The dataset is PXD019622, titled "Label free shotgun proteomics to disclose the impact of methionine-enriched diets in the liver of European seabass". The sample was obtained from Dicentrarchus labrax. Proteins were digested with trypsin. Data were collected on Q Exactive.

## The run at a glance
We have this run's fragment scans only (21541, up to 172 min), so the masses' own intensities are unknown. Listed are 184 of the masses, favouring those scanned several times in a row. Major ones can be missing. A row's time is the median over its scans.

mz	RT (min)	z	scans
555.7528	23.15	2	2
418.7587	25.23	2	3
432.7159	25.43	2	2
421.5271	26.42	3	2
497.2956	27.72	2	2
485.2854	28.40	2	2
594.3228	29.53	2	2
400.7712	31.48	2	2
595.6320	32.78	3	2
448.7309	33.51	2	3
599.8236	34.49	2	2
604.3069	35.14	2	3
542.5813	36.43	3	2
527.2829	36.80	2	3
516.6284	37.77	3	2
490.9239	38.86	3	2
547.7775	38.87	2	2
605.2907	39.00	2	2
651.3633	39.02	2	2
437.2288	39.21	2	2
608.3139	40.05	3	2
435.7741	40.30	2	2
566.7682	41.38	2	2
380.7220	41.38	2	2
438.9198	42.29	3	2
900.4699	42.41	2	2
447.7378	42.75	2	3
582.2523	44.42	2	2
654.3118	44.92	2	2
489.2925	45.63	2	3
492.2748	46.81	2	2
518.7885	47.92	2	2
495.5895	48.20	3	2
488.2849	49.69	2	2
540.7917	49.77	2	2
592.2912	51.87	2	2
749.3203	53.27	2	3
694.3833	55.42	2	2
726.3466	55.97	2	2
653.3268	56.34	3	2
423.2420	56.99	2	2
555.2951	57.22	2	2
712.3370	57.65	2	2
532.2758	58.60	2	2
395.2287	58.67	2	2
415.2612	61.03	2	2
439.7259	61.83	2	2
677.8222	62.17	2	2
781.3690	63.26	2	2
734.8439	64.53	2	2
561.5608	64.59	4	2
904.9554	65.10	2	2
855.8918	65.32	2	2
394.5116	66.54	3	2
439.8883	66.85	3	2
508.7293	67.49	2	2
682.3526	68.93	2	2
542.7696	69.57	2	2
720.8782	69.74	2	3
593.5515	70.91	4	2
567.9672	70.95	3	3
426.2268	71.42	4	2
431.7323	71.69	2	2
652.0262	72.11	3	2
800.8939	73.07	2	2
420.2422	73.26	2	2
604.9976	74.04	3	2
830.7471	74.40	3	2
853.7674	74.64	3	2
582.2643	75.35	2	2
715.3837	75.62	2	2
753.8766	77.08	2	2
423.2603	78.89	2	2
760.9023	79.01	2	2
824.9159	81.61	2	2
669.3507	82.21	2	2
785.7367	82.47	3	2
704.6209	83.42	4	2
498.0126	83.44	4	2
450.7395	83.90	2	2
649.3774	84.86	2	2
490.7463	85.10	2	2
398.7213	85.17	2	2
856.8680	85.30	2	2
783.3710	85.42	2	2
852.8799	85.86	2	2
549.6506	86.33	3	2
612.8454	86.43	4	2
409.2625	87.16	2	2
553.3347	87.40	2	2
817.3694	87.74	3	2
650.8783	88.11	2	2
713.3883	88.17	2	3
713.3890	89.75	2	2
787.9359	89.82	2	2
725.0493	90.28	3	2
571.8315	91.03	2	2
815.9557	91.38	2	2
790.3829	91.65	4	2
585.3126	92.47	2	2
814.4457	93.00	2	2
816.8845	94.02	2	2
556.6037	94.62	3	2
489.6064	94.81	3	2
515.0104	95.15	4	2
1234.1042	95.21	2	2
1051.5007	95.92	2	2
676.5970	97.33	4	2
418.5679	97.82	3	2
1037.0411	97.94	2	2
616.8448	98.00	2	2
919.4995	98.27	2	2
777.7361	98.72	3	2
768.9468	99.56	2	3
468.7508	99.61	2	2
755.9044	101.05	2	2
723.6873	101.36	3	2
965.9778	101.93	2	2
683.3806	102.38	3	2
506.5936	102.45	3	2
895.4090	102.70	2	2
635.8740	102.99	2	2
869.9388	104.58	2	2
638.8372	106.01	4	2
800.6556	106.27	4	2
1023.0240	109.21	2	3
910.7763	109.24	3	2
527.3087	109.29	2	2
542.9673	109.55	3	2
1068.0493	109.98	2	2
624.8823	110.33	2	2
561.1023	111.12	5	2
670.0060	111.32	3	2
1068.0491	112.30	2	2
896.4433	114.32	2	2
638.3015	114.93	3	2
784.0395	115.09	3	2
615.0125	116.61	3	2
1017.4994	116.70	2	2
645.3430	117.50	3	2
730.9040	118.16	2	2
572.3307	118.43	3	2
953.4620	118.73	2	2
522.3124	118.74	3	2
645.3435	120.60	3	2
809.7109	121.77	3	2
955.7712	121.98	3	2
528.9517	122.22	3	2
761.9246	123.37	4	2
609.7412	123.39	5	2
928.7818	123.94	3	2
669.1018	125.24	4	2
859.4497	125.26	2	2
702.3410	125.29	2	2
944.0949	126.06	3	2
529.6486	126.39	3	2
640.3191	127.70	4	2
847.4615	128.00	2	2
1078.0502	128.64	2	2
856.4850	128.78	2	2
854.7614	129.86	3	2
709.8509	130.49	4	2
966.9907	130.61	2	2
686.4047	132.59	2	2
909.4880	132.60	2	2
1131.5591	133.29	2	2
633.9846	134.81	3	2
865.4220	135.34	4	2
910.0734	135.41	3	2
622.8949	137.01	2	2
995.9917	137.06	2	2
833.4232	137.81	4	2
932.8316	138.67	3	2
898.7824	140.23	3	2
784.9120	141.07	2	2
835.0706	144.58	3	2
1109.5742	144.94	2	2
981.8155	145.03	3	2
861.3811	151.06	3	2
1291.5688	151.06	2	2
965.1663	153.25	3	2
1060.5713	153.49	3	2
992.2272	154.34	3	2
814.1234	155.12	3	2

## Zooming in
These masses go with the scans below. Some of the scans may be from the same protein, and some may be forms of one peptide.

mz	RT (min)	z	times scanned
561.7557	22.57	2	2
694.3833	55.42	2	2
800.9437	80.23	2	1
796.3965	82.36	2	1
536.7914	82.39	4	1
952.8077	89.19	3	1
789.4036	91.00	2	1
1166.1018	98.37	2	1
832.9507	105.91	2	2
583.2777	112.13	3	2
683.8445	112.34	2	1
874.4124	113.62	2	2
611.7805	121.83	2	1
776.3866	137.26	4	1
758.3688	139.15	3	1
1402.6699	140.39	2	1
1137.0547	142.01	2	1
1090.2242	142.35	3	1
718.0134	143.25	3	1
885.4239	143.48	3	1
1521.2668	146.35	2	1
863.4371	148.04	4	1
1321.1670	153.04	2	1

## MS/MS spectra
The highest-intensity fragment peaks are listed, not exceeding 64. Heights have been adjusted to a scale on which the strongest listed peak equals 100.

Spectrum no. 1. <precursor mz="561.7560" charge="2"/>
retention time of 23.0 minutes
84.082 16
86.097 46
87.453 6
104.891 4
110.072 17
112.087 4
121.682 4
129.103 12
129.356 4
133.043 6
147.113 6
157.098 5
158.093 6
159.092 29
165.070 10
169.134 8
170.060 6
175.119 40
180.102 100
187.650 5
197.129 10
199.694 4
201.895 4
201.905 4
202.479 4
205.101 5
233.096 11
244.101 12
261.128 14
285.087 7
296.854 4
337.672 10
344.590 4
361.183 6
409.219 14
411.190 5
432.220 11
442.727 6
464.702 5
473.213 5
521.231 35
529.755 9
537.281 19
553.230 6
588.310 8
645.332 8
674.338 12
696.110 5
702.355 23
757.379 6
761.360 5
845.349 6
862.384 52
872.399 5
Best match: LM(+15.99)C(+57.02)GGGVAADR (prob. 0.99)
Peak annotations: {"immonium L/I": 86.097, "immonium R-NH3": 112.087, "immonium C(cam)": 133.043, "y1-NH3": 158.093, "y1": 175.119, "b2-CH4SO": 197.129, "b2": 261.128, "y3": 361.183, "y4": 432.220, "p-CH4SO²⁺": 529.755, "y6": 588.310, "y7": 645.332, "y8": 702.355, "y9": 862.384}

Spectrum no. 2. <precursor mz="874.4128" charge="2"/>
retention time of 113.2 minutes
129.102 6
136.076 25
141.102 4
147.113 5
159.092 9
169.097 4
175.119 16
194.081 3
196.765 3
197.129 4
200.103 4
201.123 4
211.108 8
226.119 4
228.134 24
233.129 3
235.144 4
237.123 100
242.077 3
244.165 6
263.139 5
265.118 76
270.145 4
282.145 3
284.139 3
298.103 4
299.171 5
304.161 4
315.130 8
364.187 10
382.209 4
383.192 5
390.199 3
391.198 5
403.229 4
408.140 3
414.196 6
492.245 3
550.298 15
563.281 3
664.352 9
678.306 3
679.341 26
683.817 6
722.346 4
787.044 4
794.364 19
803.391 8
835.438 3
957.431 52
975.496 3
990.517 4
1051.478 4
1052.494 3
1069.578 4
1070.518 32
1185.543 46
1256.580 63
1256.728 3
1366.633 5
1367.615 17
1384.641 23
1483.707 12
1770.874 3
Best match: TYVQADIYDEFVER (prob. 0.99)
Peak annotations: {"immonium Y": 136.076, "y1": 175.119, "int. QA": 200.103, "int. VQ": 228.134, "int. YV-CO": 235.144, "a2": 237.123, "int. YV": 263.139, "b2": 265.118, "int. VQA": 299.171, "y2": 304.161, "int. QAD": 315.130, "b3": 364.187, "int. YVQ": 391.198, "y3": 403.229, "int. YDE": 408.140, "int. VQAD": 414.196, "b4": 492.245, "y4": 550.298, "b5": 563.281, "b6": 678.306, "y5": 679.341, "y11-H2O²⁺": 683.817, "y6": 794.364, "y7": 957.431, "b9-H2O": 1051.478, "y8": 1070.518, "y9": 1185.543, "y10": 1256.580, "y11-H2O": 1366.633, "y11-NH3": 1367.615, "y11": 1384.641, "y12": 1483.707}

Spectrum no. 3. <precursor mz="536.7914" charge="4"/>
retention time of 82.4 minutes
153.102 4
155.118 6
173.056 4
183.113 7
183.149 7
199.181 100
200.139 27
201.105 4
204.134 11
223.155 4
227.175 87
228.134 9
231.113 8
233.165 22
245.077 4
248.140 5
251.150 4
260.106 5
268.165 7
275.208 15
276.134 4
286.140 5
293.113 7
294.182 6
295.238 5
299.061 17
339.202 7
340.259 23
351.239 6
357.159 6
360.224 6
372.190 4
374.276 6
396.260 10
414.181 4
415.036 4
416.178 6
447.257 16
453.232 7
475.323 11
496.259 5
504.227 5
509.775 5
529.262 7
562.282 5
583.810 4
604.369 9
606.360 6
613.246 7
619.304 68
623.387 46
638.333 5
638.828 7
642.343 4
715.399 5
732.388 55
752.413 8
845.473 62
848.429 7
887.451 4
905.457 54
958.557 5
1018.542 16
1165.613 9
Best match: NLKPLGPMQFLGDEETVKK (prob. 0.99)
Peak annotations: {"a2": 200.139, "b2": 228.134, "int. PLG": 268.165, "y2": 275.208, "int. LGD": 286.140, "b3-NH3": 339.202, "int. PMQ": 357.159, "y3": 374.276, "int. KPLG": 396.260, "int. GPMQ": 414.181, "y8²⁺": 453.232, "y4": 475.323, "int. PLGPM": 496.259, "int. PMQF": 504.227, "y9²⁺": 509.775, "y5": 604.369, "b6-NH3": 606.360, "b6": 623.387, "y11-H2O²⁺": 638.333, "y11-NH3²⁺": 638.828, "y6-H2O": 715.399, "y7": 848.429, "y8-H2O": 887.451, "y8": 905.457, "y9": 1018.542, "y10": 1165.613}

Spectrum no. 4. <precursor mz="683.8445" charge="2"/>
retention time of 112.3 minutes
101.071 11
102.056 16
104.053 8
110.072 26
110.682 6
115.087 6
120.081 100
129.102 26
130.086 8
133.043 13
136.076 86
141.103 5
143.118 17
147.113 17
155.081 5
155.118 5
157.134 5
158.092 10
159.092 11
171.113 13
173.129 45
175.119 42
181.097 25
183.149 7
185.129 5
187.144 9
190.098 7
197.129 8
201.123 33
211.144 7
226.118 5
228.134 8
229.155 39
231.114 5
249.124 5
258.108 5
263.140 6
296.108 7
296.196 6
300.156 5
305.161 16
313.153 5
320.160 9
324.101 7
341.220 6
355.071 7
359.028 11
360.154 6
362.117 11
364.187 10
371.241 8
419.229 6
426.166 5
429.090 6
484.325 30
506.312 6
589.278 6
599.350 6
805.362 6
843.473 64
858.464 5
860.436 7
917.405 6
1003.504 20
Best match: SLYC(+57.02)PFDLPVR (prob. 0.99)
Peak annotations: {"immonium F": 120.081, "immonium C(cam)": 133.043, "immonium Y": 136.076, "y1-NH3": 158.092, "a2": 173.129, "y1": 175.119, "int. LP-CO": 183.149, "int. PV": 197.129, "b2": 201.123, "int. LP": 211.144, "int. YC(+57.02)-CO": 296.108, "int. YC(+57.02)": 324.101, "int. PFD": 360.154, "b3": 364.187, "y3": 371.241, "y4": 484.325, "y5": 599.350, "y7": 843.473, "y8": 1003.504}

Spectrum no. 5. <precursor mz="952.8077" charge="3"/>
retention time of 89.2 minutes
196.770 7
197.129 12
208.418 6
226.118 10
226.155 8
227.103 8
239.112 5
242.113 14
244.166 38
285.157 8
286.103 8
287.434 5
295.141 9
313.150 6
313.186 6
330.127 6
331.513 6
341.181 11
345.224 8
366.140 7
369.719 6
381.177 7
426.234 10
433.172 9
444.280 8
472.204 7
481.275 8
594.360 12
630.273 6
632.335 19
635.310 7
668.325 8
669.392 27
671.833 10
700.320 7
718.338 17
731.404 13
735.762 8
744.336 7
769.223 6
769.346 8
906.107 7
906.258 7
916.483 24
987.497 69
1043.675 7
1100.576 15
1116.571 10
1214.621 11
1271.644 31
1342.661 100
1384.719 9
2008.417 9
Best match: TASVSSNASPSEGTPVLGNIGC(+57.02)TPQSLPK (prob. 0.90)
Peak annotations: {"int. PV": 197.129, "int. PQ": 226.118, "y2-H2O": 226.155, "b3-H2O": 242.113, "y2": 244.166, "int. LGN": 285.157, "int. PQS-H2O": 295.141, "int. PQS": 313.150, "b4-H2O": 341.181, "int. PQSL": 426.234, "y4": 444.280, "int. PSEGT": 472.204, "int. PVLGN": 481.275, "int. PVLGNI": 594.360, "b7-NH3": 630.273, "y6": 669.392, "b8-H2O": 700.320, "b8": 718.338, "y9": 987.497, "y10": 1100.576, "y11": 1214.621, "y12": 1271.644, "y27²⁺": 1342.661, "y13": 1384.719}

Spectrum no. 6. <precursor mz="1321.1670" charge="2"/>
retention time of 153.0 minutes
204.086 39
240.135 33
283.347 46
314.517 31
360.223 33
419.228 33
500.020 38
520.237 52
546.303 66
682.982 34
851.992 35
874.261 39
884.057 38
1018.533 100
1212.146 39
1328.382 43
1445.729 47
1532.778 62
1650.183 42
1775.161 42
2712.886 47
Best match: SDLGFITFDLSADLQPIFDWNVK (prob. 0.90)
Peak annotations: {"y3": 360.223, "int. GFIT": 419.228, "b5": 520.237, "y4": 546.303, "y8": 1018.533, "y12": 1445.729, "y13": 1532.778}

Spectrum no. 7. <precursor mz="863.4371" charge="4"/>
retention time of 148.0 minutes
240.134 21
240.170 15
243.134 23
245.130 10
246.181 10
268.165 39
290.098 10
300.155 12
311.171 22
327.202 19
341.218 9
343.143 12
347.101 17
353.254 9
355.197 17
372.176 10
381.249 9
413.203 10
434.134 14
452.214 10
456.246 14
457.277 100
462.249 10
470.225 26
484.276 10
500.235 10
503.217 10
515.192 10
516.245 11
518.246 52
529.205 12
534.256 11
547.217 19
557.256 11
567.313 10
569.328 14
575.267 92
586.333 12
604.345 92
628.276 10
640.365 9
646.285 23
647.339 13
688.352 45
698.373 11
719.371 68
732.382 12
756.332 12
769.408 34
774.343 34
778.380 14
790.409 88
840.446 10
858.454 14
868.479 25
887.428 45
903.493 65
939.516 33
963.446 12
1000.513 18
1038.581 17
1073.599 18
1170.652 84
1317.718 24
Best match: LSC(+57.02)ADVQLLEC(+57.02)TLMLEEKFPGILADFPNVK (prob. 0.90)
Peak annotations: {"int. LE": 243.134, "int. LM": 245.130, "y2": 246.181, "int. PGI": 268.165, "int. LAD": 300.155, "int. PNV": 311.171, "int. VQL": 341.218, "b3-H2O": 343.143, "int. C(+57.02)AD": 347.101, "int. LEE": 372.176, "int. PGIL": 381.249, "int. SC(+57.02)AD": 434.134, "int. DVQL": 456.246, "y4": 457.277, "int. QLLE": 484.276, "int. MLEE": 503.217, "int. LLEC(+57.02)": 516.245, "b5-H2O": 529.205, "int. EEKF": 534.256, "b5": 547.217, "int. PGILAD": 567.313, "y5": 604.345, "b6-H2O": 628.276, "b6": 646.285, "y6": 719.371, "b7-H2O": 756.332, "b7": 774.343, "y7": 790.409, "b8": 887.428, "y8": 903.493, "b9": 1000.513, "y10": 1073.599, "y11": 1170.652, "y12": 1317.718}

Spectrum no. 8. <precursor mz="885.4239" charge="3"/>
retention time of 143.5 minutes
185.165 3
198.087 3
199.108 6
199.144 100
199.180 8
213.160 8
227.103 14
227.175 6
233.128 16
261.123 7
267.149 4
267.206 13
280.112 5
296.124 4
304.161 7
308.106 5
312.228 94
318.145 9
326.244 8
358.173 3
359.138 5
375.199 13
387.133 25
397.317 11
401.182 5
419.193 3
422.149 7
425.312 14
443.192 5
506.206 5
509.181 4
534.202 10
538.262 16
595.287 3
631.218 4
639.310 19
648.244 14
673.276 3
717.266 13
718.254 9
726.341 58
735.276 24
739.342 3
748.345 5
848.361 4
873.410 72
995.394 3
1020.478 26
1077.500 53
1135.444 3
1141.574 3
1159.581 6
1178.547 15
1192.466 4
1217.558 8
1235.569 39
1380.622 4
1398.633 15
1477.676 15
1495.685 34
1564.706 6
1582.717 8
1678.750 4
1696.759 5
Best match: VVLLPEC(+57.02)FNSPYGTGFFSTYAER (prob. 0.99)
Peak annotations: {"int. VL-CO": 185.165, "int. PE-CO": 199.108, "b2": 199.144, "int. LL-CO": 199.180, "int. VL": 213.160, "int. PE": 227.103, "int. LL": 227.175, "y4-NH3²⁺": 261.123, "int. C(+57.02)F-CO": 280.112, "y2": 304.161, "int. C(+57.02)F": 308.106, "b3": 312.228, "int. PYG": 318.145, "int. VLL": 326.244, "y3-NH3": 358.173, "y3": 375.199, "int. PEC(+57.02)": 387.133, "a4": 397.317, "int. PYGT": 419.193, "int. C(+57.02)FN": 422.149, "b4": 425.312, "int. C(+57.02)FNS": 509.181, "int. PEC(+57.02)F": 534.202, "y4": 538.262, "y5": 639.310, "int. PEC(+57.02)FN": 648.244, "y6": 726.341, "int. PEC(+57.02)FNS": 735.276, "y13-H2O²⁺": 739.342, "y13²⁺": 748.345, "y7": 873.410, "y8": 1020.478, "y9": 1077.500, "b10-H2O": 1141.574, "b10": 1159.581, "y10": 1178.547, "y11-H2O": 1217.558, "y11": 1235.569, "y12-H2O": 1380.622, "y12": 1398.633, "y13-H2O": 1477.676, "y13": 1495.685, "y14-H2O": 1564.706, "y14": 1582.717, "y15-H2O": 1678.750, "y15": 1696.759}

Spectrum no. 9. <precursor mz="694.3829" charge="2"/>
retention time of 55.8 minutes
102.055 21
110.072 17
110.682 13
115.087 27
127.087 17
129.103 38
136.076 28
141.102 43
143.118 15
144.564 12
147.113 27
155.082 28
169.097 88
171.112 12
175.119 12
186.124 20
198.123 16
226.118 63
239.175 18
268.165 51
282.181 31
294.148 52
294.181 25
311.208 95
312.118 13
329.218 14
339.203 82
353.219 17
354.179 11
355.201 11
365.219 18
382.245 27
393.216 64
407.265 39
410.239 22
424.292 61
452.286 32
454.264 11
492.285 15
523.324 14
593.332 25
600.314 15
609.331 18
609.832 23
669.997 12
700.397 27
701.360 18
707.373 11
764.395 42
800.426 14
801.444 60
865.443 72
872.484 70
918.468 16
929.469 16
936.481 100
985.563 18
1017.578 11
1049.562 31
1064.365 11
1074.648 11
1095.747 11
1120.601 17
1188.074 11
Best match: LGPALATGNTVVM(+15.99)K (prob. 0.99)
Peak annotations: {"y1-H2O": 129.103, "a2": 143.118, "y1": 147.113, "b2": 171.112, "int. GPA": 226.118, "b3": 268.165, "int. PAL": 282.181, "y2": 294.148, "a4": 311.208, "y3-CH4SO": 329.218, "b4": 339.203, "int. PALA": 353.219, "y3": 393.216, "a5": 424.292, "b5": 452.286, "int. PALAT": 454.264, "y4": 492.285, "b6": 523.324, "y5": 593.332, "y12²⁺": 609.331, "y12²⁺ M+1": 609.832, "y7-CH4SO": 700.397, "y6": 707.373, "y7": 764.395, "y8-CH4SO": 801.444, "y8": 865.443, "y9-CH4SO": 872.484, "y9-H2O": 918.468, "y9": 936.481, "y10-CH4SO": 985.563, "y10": 1049.562, "y11": 1120.601}

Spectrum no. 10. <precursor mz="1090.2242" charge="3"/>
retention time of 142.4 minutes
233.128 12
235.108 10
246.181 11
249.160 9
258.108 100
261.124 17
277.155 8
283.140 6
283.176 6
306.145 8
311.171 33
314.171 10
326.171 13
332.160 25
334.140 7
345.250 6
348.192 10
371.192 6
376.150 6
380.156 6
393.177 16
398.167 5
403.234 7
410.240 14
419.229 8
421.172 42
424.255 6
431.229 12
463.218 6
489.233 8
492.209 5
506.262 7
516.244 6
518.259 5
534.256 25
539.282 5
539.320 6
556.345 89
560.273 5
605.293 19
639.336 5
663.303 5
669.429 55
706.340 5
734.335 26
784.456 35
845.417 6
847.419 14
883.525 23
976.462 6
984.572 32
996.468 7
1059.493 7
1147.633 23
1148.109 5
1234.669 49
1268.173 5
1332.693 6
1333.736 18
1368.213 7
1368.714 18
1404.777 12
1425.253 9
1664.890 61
Best match: DAAYLAELETLDNGKPYAVSYTVDLPNVVK (prob. 0.99)
Peak annotations: {"int. PY-CO": 233.128, "int. AY": 235.108, "y2": 246.181, "int. YL-CO": 249.160, "b3": 258.108, "int. PY": 261.124, "int. YL": 277.155, "int. GKP": 283.176, "int. AAY": 306.145, "int. PNV": 311.171, "int. LAE": 314.171, "int. DLP": 326.171, "int. PYA": 332.160, "y3": 345.250, "int. AYL": 348.192, "a4": 393.177, "int. PNVV": 410.240, "int. AAYL": 419.229, "b4": 421.172, "int. LPNV": 424.255, "int. PYAV": 431.229, "a5": 506.262, "b5-H2O": 516.244, "int. PYAVS": 518.259, "b5": 534.256, "y5-NH3": 539.320, "y5": 556.345, "b6": 605.293, "y6": 669.429, "a7": 706.340, "b7": 734.335, "y7": 784.456, "b8": 847.419, "y8": 883.525, "b9": 976.462, "y9": 984.572, "b10-H2O": 1059.493, "y10": 1147.633, "y11": 1234.669, "y23²⁺": 1268.173, "y24²⁺": 1332.693, "y12": 1333.736, "y25²⁺": 1368.213, "y25²⁺ M+1": 1368.714, "y13": 1404.777, "y15": 1664.890}

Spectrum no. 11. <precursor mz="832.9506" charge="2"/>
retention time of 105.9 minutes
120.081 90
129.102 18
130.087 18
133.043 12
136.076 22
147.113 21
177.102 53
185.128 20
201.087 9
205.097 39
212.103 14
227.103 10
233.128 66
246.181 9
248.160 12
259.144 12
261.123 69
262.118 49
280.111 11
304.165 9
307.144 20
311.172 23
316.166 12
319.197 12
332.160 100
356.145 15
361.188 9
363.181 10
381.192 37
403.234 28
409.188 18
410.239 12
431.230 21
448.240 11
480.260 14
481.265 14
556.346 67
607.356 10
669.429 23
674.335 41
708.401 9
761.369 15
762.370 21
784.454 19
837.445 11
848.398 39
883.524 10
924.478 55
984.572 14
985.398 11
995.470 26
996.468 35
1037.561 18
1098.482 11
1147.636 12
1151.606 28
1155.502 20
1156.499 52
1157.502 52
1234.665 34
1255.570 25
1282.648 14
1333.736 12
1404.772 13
Compared with scan 10, the neutral mass is about 1603.76 Da lighter. The peaks in common include scan 10's y6, y7, y8, y9, y10, y11, y12 and y13.
Best match: PYAVSYTVDLPNVVK (prob. 0.99)
Peak annotations: {"y1-H2O": 129.102, "y1-NH3": 130.087, "immonium Y": 136.076, "y1": 147.113, "a2": 233.128, "y2": 246.181, "b2": 261.123, "a3": 304.165, "int. PNV": 311.172, "b3": 332.160, "a4": 403.234, "int. PNVV": 410.239, "b4": 431.230, "y5": 556.346, "y6": 669.429, "y7": 784.454, "y8": 883.524, "y9": 984.572, "b9": 996.468, "y10": 1147.636, "y11": 1234.665, "y12": 1333.736, "y13": 1404.772}

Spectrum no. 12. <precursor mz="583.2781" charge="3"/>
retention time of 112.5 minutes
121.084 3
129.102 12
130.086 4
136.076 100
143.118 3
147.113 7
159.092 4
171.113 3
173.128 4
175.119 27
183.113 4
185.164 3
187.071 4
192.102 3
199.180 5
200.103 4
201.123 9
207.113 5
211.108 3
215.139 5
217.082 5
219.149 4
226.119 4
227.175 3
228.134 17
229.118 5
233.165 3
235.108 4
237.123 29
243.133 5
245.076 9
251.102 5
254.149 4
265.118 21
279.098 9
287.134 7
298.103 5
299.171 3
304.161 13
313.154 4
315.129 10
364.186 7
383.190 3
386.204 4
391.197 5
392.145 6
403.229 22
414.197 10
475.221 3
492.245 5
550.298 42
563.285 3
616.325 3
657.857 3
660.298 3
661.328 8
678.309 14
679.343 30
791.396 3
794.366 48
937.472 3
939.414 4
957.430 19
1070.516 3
Same neutral mass as scan 2, at another charge. Shared peaks include scan 2's y1, y2, y3, y4, y5, y6, y7 and y8.
Best match: TYVQADIYDEFVER (prob. 0.99)
Peak annotations: {"immonium Y": 136.076, "y1": 175.119, "int. AD": 187.071, "int. QA": 200.103, "int. DI-CO": 201.123, "int. DE-CO": 217.082, "int. VQ": 228.134, "int. DI": 229.118, "a2": 237.123, "int. DE": 245.076, "int. YD-CO": 251.102, "b2": 265.118, "int. YD": 279.098, "y2-NH3": 287.134, "int. VQA": 299.171, "y2": 304.161, "int. QAD": 315.129, "b3": 364.186, "y3-NH3": 386.204, "int. YVQ": 391.197, "int. DEF": 392.145, "y3": 403.229, "int. VQAD": 414.197, "b4-NH3": 475.221, "b4": 492.245, "y4": 550.298, "b5": 563.285, "b6-H2O": 660.298, "y5-H2O": 661.328, "b6": 678.309, "y5": 679.343, "b7": 791.396, "y6": 794.366, "y7-H2O": 939.414, "y7": 957.430, "y8": 1070.516}

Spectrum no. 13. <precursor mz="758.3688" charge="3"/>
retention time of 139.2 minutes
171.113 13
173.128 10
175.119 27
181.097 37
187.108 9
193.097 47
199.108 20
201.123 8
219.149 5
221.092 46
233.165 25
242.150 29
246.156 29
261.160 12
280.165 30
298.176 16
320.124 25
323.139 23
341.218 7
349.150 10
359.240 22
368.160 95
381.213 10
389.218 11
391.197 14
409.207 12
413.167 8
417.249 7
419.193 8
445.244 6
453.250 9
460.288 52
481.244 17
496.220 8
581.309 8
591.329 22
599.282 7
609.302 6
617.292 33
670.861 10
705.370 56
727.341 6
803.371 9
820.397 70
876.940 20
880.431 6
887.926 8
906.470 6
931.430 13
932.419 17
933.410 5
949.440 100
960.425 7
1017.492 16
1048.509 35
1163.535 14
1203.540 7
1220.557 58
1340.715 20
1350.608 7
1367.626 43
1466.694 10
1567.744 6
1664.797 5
Best match: GYFIQPTVFGDVEDNMTIAR (prob. 0.99)
Peak annotations: {"int. PT-CO": 171.113, "int. TV-CO": 173.128, "y1": 175.119, "int. PT-H2O": 181.097, "a2": 193.097, "int. PT": 199.108, "int. TV": 201.123, "b2": 221.092, "int. FI-CO": 233.165, "int. IQ": 242.150, "y2": 246.156, "int. FI": 261.160, "int. PTV-H2O": 280.165, "int. PTV": 298.176, "int. FGD": 320.124, "y3": 359.240, "b3": 368.160, "int. FIQ": 389.218, "int. VFGD": 419.193, "int. PTVF": 445.244, "a4": 453.250, "y4": 460.288, "b4": 481.244, "a5": 581.309, "y5": 591.329, "b5": 609.302, "int. PTVFGD": 617.292, "y6": 705.370, "y7-NH3": 803.371, "y7": 820.397, "y16-H2O²⁺": 887.926, "b8": 906.470, "y8-H2O": 931.430, "y8-NH3": 932.419, "y8": 949.440, "y9": 1048.509, "y10": 1163.535, "y11-NH3": 1203.540, "y11": 1220.557, "y12-NH3": 1350.608, "y12": 1367.626, "y13": 1466.694, "y14": 1567.744, "y15": 1664.797}

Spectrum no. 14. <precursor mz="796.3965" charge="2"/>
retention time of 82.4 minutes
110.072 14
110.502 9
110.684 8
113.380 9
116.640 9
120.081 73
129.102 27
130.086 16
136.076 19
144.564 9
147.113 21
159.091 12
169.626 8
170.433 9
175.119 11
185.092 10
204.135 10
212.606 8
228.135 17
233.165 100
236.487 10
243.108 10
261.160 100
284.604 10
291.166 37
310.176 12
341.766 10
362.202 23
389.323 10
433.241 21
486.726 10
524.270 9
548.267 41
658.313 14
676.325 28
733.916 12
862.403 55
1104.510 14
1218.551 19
Best match: LFINNQWQDAASGK (prob. 0.99)
Peak annotations: {"immonium F": 120.081, "y1-H2O": 129.102, "y1-NH3": 130.086, "y1": 147.113, "immonium W": 159.091, "y2": 204.135, "int. IN": 228.135, "a2": 233.165, "int. NQ": 243.108, "b2": 261.160, "y3": 291.166, "y4": 362.202, "y5": 433.241, "y9-H2O²⁺": 486.726, "y6": 548.267, "y7-H2O": 658.313, "y7": 676.325, "y8": 862.403, "y10": 1104.510, "y11": 1218.551}

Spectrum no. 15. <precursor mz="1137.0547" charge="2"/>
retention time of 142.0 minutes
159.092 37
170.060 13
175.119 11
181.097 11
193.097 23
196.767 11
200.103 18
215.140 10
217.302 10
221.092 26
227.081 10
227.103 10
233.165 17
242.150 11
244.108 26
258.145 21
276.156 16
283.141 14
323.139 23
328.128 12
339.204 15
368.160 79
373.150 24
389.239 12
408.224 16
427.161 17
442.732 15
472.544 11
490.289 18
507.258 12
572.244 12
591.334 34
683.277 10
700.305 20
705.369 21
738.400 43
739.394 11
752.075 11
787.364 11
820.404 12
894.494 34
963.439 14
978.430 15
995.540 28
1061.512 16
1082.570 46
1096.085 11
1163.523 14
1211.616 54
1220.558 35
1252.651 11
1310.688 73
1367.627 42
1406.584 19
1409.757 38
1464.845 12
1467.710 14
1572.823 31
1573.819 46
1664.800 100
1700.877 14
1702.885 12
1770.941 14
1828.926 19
The same neutral mass as scan 13, at another charge, but 3 min later. Shared peaks include scan 13's y1, y5, y6, y7, y10, y11, y12 and y15.
Best match: GYFIQPTVFGDVEDNMTIAR (prob. 0.95)
Peak annotations: {"y1": 175.119, "a2": 193.097, "b2": 221.092, "int. IQP": 339.204, "b3": 368.160, "y5": 591.334, "y6": 705.369, "y7": 820.404, "y10": 1163.523, "y11": 1220.558, "y12": 1367.627, "y15": 1664.800}
Likely co-fragmented peptide: WGEAGAQYVVESTGVFTTIEK/2 at m/z 1136.56, with b2 244.108, y2 276.156, b3 373.150, y3 389.239, y4 490.289, b6 572.244, b7 700.305, y6 738.400, y8 894.494, y9 995.540, b10 1061.512, y10 1082.570, y11 1211.616, y12 1310.688, y13 1409.757, y14 1572.823, y15 1700.877, y17 1828.926

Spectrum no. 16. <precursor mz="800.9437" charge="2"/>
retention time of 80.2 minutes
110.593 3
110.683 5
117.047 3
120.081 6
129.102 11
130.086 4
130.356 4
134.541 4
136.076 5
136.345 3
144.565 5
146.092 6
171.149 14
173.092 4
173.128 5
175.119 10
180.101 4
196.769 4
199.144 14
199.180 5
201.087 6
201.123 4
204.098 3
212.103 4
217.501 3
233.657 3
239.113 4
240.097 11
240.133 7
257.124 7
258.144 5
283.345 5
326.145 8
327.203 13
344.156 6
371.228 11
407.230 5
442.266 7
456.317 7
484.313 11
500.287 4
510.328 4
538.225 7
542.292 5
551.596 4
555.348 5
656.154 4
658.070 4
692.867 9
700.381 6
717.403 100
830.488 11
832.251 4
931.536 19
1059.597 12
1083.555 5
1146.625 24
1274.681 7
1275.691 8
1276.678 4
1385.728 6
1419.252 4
Best match: VVQQSQTIPGFLQR (prob. 0.99)
Peak annotations: {"immonium F": 120.081, "a2": 171.149, "y1": 175.119, "b2": 199.144, "int. QQ": 257.124, "int. QQS-H2O": 326.145, "b3": 327.203, "int. QQS": 344.156, "y7-NH3²⁺": 407.230, "b5": 542.292, "y12-H2O²⁺": 692.867, "y6-NH3": 700.381, "y6": 717.403, "y7": 830.488, "y8": 931.536, "y9": 1059.597, "y10": 1146.625, "y11": 1274.681, "y11 M+1": 1275.691, "y12-NH3": 1385.728}

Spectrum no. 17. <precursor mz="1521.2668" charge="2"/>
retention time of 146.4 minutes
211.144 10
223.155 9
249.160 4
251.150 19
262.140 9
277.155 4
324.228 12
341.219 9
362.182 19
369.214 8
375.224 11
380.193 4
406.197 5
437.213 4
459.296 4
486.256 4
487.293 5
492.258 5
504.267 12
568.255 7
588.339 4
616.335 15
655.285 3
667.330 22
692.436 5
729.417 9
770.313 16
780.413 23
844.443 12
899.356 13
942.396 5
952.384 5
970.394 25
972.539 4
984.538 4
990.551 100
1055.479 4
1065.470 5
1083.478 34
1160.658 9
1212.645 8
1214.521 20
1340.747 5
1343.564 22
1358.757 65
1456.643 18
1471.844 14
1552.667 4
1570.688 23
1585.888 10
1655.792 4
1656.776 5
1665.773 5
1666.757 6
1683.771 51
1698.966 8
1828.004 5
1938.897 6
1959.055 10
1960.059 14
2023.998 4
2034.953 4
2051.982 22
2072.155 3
Best match: HLEGMSEEAIMELNLPTGIPIVYELDK (prob. 0.90)
Peak annotations: {"a2": 223.155, "b2": 251.150, "y2": 262.140, "b3-H2O": 362.182, "y3": 375.224, "b3": 380.193, "b4": 437.213, "y4-H2O": 486.256, "y4": 504.267, "b5": 568.255, "b6": 655.285, "y5": 667.330, "y13²⁺": 729.417}

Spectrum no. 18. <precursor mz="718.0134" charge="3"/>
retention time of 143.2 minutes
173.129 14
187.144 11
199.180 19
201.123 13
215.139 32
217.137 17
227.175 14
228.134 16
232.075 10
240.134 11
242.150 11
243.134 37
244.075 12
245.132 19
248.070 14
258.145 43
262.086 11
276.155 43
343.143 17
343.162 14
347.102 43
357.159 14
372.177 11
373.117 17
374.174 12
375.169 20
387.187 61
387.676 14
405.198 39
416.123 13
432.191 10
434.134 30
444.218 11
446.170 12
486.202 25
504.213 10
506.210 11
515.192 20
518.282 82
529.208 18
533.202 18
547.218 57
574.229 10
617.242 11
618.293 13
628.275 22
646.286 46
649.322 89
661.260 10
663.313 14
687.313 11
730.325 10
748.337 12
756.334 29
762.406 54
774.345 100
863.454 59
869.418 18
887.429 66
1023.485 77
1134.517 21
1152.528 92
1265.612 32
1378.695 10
Relative to scan 7, this peptide measures about 1298.70 Da lighter. Recurring here: scan 7's b5, b6, b7 and b8.
Best match: LSC(+57.02)ADVQLLEC(+57.02)TLMLEEK (prob. 0.99)
Peak annotations: {"a2": 173.129, "int. TL-CO": 187.144, "int. LL-CO": 199.180, "b2": 201.123, "int. TL": 215.139, "int. LM-CO": 217.137, "int. LL": 227.175, "int. VQ": 228.134, "int. C(+57.02)A": 232.075, "int. QL": 242.150, "int. LE": 243.134, "int. C(+57.02)T-H2O": 244.075, "int. LM": 245.132, "int. SC(+57.02)": 248.070, "y2-H2O": 258.145, "int. C(+57.02)T": 262.086, "y2": 276.155, "b3-H2O": 343.143, "int. DVQ": 343.162, "int. C(+57.02)AD": 347.102, "int. C(+57.02)TL-H2O": 357.159, "int. LEE": 372.177, "int. MLE": 374.174, "int. C(+57.02)TL": 375.169, "y3-H2O": 387.187, "y3": 405.198, "b4": 432.191, "int. SC(+57.02)AD": 434.134, "int. C(+57.02)ADV": 446.170, "int. LEC(+57.02)T": 504.213, "int. C(+57.02)TLM": 506.210, "y4": 518.282, "b5-H2O": 529.208, "b5": 547.218, "a6": 618.293, "b6-H2O": 628.275, "b6": 646.286, "y5": 649.322, "b7-H2O": 756.334, "y6": 762.406, "b7": 774.345, "y7": 863.454, "b8-H2O": 869.418, "b8": 887.429, "y8": 1023.485, "y9-H2O": 1134.517, "y9": 1152.528, "y10": 1265.612, "y11": 1378.695}

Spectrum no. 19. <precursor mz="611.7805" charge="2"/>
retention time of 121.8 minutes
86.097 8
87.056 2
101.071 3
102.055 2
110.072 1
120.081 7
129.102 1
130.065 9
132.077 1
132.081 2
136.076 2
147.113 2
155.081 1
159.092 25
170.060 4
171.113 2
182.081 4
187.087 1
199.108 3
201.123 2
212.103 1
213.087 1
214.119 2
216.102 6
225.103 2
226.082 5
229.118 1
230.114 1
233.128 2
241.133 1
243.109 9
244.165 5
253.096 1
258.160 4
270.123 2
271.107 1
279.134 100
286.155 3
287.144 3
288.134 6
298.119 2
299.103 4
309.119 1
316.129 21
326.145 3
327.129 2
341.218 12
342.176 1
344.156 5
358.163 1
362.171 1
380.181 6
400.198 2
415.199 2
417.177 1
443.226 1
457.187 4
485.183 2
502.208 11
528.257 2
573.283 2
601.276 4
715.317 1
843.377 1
Best match: unidentified

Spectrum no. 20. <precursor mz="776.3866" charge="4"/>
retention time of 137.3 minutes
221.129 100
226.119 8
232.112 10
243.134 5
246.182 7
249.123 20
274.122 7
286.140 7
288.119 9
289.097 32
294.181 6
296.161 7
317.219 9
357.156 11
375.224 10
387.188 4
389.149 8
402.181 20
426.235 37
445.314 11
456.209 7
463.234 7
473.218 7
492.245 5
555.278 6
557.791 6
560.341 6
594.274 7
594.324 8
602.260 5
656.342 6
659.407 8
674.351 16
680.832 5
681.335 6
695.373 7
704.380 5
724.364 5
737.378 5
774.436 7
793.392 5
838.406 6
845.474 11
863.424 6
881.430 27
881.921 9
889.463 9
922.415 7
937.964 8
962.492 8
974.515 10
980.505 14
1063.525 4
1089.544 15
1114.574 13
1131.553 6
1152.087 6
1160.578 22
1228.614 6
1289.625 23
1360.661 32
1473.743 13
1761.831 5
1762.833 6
Best match: TFPTINPATGEVIC(+57.02)QIAEADEADVDKAVK (prob. 0.99)
Peak annotations: {"a2": 221.129, "y2": 246.182, "b2": 249.123, "int. IC(+57.02)": 274.122, "int. GEV": 286.140, "int. TGE": 288.119, "int. C(+57.02)Q": 289.097, "y3": 317.219, "int. TGEV": 387.188, "int. IC(+57.02)Q": 402.181, "int. PTIN": 426.235, "y4": 445.314, "int. PATGE": 456.209, "int. C(+57.02)QIA": 473.218, "int. PATGEV": 555.278, "y5": 560.341, "int. PTINPA": 594.324, "b6-H2O": 656.342, "y6": 659.407, "b6": 674.351, "y13²⁺": 680.832, "y13²⁺ M+1": 681.335, "y14²⁺": 737.378, "y7": 774.436, "y8": 845.474, "y17²⁺": 937.964, "y9": 974.515, "y10": 1089.544, "y11": 1160.578, "b12": 1228.614, "y12": 1289.625, "y13": 1360.661, "y14": 1473.743, "y16": 1761.831, "y16 M+1": 1762.833}

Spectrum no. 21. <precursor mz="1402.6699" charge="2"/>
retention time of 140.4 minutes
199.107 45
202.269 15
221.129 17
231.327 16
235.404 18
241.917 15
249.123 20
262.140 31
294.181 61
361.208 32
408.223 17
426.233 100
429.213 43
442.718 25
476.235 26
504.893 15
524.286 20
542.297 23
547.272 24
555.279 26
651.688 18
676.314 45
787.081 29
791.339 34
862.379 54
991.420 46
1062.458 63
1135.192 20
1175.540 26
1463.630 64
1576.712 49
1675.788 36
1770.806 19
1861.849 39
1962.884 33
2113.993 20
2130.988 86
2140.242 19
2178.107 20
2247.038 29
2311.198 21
Against scan 20, the neutral mass is about 298.19 Da lighter. Recurring here: scan 20's b2. Shifted by that mass: that scan's y6 to 361.208 (y3 here), y7 to 476.235 (y4 here), y8 to 547.272 (y5 here), y9 to 676.314 (y6 here), y10 to 791.339 (y7 here).
Best match: TFPTINPATGEVIC(+57.02)QIAEADEADVDK (prob. 0.99)
Peak annotations: {"int. PT": 199.107, "a2": 221.129, "b2": 249.123, "y2": 262.140, "y3": 361.208, "int. PTIN": 426.233, "b4-H2O": 429.213, "y4": 476.235, "b5-H2O": 542.297, "y5": 547.272, "int. PATGEV": 555.279, "y6": 676.314, "y7": 791.339, "y8": 862.379, "y9": 991.420, "y10": 1062.458, "y11": 1175.540, "y13": 1463.630, "y14": 1576.712, "y15": 1675.788, "y17": 1861.849, "y18": 1962.884, "y20": 2130.988}

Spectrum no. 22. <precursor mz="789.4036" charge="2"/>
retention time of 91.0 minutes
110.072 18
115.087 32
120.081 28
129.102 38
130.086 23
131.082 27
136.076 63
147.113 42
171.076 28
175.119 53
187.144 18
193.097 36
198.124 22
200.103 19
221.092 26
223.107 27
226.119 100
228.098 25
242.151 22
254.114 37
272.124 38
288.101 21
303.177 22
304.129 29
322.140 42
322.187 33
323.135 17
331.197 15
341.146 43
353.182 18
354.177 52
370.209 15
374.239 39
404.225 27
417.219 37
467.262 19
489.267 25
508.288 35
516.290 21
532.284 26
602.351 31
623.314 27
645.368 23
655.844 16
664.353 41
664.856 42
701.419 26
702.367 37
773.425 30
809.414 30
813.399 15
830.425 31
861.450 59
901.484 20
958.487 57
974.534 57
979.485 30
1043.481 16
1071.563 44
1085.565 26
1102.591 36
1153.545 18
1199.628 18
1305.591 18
Best match: YSPQQLC(+57.02)VLDNIK (prob. 0.99)
Peak annotations: {"y1-H2O": 129.102, "y1-NH3": 130.086, "immonium Y": 136.076, "y1": 147.113, "a2": 223.107, "int. PQQ": 354.177, "int. QQL": 370.209, "y3": 374.239, "int. PQQL": 467.262, "y4": 489.267, "y5": 602.351, "y11-NH3²⁺": 655.844, "y11²⁺": 664.353, "y11²⁺ M+1": 664.856, "y6": 701.419, "y7": 861.450, "y8": 974.534, "y9-NH3": 1085.565, "y9": 1102.591}

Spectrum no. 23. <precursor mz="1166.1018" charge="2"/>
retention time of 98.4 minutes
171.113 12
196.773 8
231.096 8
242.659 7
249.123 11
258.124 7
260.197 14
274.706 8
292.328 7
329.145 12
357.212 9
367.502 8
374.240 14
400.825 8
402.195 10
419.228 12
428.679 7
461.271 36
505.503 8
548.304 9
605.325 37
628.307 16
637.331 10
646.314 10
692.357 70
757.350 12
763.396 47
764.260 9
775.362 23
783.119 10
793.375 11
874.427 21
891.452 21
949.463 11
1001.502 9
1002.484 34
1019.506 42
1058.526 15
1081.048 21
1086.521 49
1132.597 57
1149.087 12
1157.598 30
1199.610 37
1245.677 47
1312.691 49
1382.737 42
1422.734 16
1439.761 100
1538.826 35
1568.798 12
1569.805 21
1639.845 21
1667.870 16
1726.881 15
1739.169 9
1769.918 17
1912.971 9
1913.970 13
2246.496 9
Best match: VAFTGSTEVGHLIQQASGSSNLK (prob. 0.99)
Peak annotations: {"b2": 171.113, "int. TE": 231.096, "int. FT": 249.123, "y2": 260.197, "y3-NH3": 357.212, "y3": 374.240, "b4": 419.228, "y4": 461.271, "y5": 548.304, "y6": 605.325, "b7-H2O": 646.314, "y7": 692.357, "y8": 763.396, "b8-H2O": 775.362, "b8": 793.375, "b9-H2O": 874.427, "y9": 891.452, "b10": 949.463, "y10-H2O": 1001.502, "y10-NH3": 1002.484, "y10": 1019.506, "a11": 1058.526, "y21²⁺": 1081.048, "b11": 1086.521, "y11": 1132.597, "p-NH3²⁺": 1157.598, "b12": 1199.610, "y12": 1245.677, "b13": 1312.691, "y13": 1382.737, "b14-H2O": 1422.734, "y14": 1439.761, "y15": 1538.826, "b15": 1568.798, "b15 M+1": 1569.805, "b16": 1639.845, "y16": 1667.870, "b17": 1726.881, "y19": 1912.971, "y19 M+1": 1913.970}

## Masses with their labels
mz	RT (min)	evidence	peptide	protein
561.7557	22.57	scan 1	LM(+15.99)C(+57.02)GGGVAADR	aldehyde dehydrogenase (NAD(+)) (A0A8C4I7D7)
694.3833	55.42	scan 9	LGPALATGNTVVM(+15.99)K	aldehyde dehydrogenase (NAD(+)) (A0A8C4I7D7)
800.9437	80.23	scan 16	VVQQSQTIPGFLQR	HEAT repeat containing 3 (A0A8P4JW97)
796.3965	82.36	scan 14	LFINNQWQDAASGK	aldehyde dehydrogenase (NAD(+)) (A0A8C4I7D7)
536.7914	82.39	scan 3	NLKPLGPMQFLGDEETVKK	pgam1b
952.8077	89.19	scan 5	TASVSSNASPSEGTPVLGNIGC(+57.02)TPQSLPK	larp1
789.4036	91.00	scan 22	YSPQQLC(+57.02)VLDNIK	HEAT repeat containing 3 (A0A8P4JW97)
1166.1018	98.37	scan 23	VAFTGSTEVGHLIQQASGSSNLK	aldehyde dehydrogenase (NAD(+)) (A0A8C4I7D7)
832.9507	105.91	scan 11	PYAVSYTVDLPNVVK	aldehyde dehydrogenase (NAD(+)) (A0A8C4I7D7)
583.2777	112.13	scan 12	TYVQADIYDEFVER	aldehyde dehydrogenase (NAD(+)) (A0A8C4I7D7)
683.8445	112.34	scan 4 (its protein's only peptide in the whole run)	SLYC(+57.02)PFDLPVR	ttc17 (rests on one peptide)
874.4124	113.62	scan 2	TYVQADIYDEFVER	aldehyde dehydrogenase (NAD(+)) (A0A8C4I7D7)
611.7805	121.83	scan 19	unknown	-
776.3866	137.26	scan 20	TFPTINPATGEVIC(+57.02)QIAEADEADVDKAVK	aldehyde dehydrogenase (NAD(+)) (A0A8C4I7D7)
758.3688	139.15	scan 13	GYFIQPTVFGDVEDNMTIAR	aldehyde dehydrogenase (NAD(+)) (A0A8C4I7D7)
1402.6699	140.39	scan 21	TFPTINPATGEVIC(+57.02)QIAEADEADVDK	aldehyde dehydrogenase (NAD(+)) (A0A8C4I7D7)
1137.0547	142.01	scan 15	GYFIQPTVFGDVEDNMTIAR	aldehyde dehydrogenase (NAD(+)) (A0A8C4I7D7)
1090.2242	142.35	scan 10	DAAYLAELETLDNGKPYAVSYTVDLPNVVK	aldehyde dehydrogenase (NAD(+)) (A0A8C4I7D7)
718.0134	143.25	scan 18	LSC(+57.02)ADVQLLEC(+57.02)TLMLEEK	gsta.1
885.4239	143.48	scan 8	VVLLPEC(+57.02)FNSPYGTGFFSTYAER	omega-amidase (A0A8P4GG50)
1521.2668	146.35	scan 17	HLEGMSEEAIMELNLPTGIPIVYELDK	pgam1b
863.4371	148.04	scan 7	LSC(+57.02)ADVQLLEC(+57.02)TLMLEEKFPGILADFPNVK	gsta.1
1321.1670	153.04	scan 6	SDLGFITFDLSADLQPIFDWNVK	spcs3

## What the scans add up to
- Scans 1, 2, 9, 10, 11, 12, 13, 14, 15, 20, 21 and 23: 10 peptides of aldehyde dehydrogenase (NAD(+)) (LOC127367446, A0A8C4I7D7). These scans cover residues 76-118, 152-181, 233-246, 295-317, 362-375 and 421-451 of its 554 residues.
- Scans 3 and 17: 2 peptides of Phosphoglycerate mutase (pgam1b, A0A8C4NP48). These scans cover residues 196-241 of its 254 residues.
- Scans 7 and 18: 2 peptides of Glutathione S-transferase (gsta.1, A0A8C4DC55). These scans cover residues 149-178 of its 223 residues.
- Scans 16 and 22: 2 peptides of HEAT repeat containing 3 (A0A8P4JW97). These scans cover residues 132-145 and 718-730 of its 746 residues.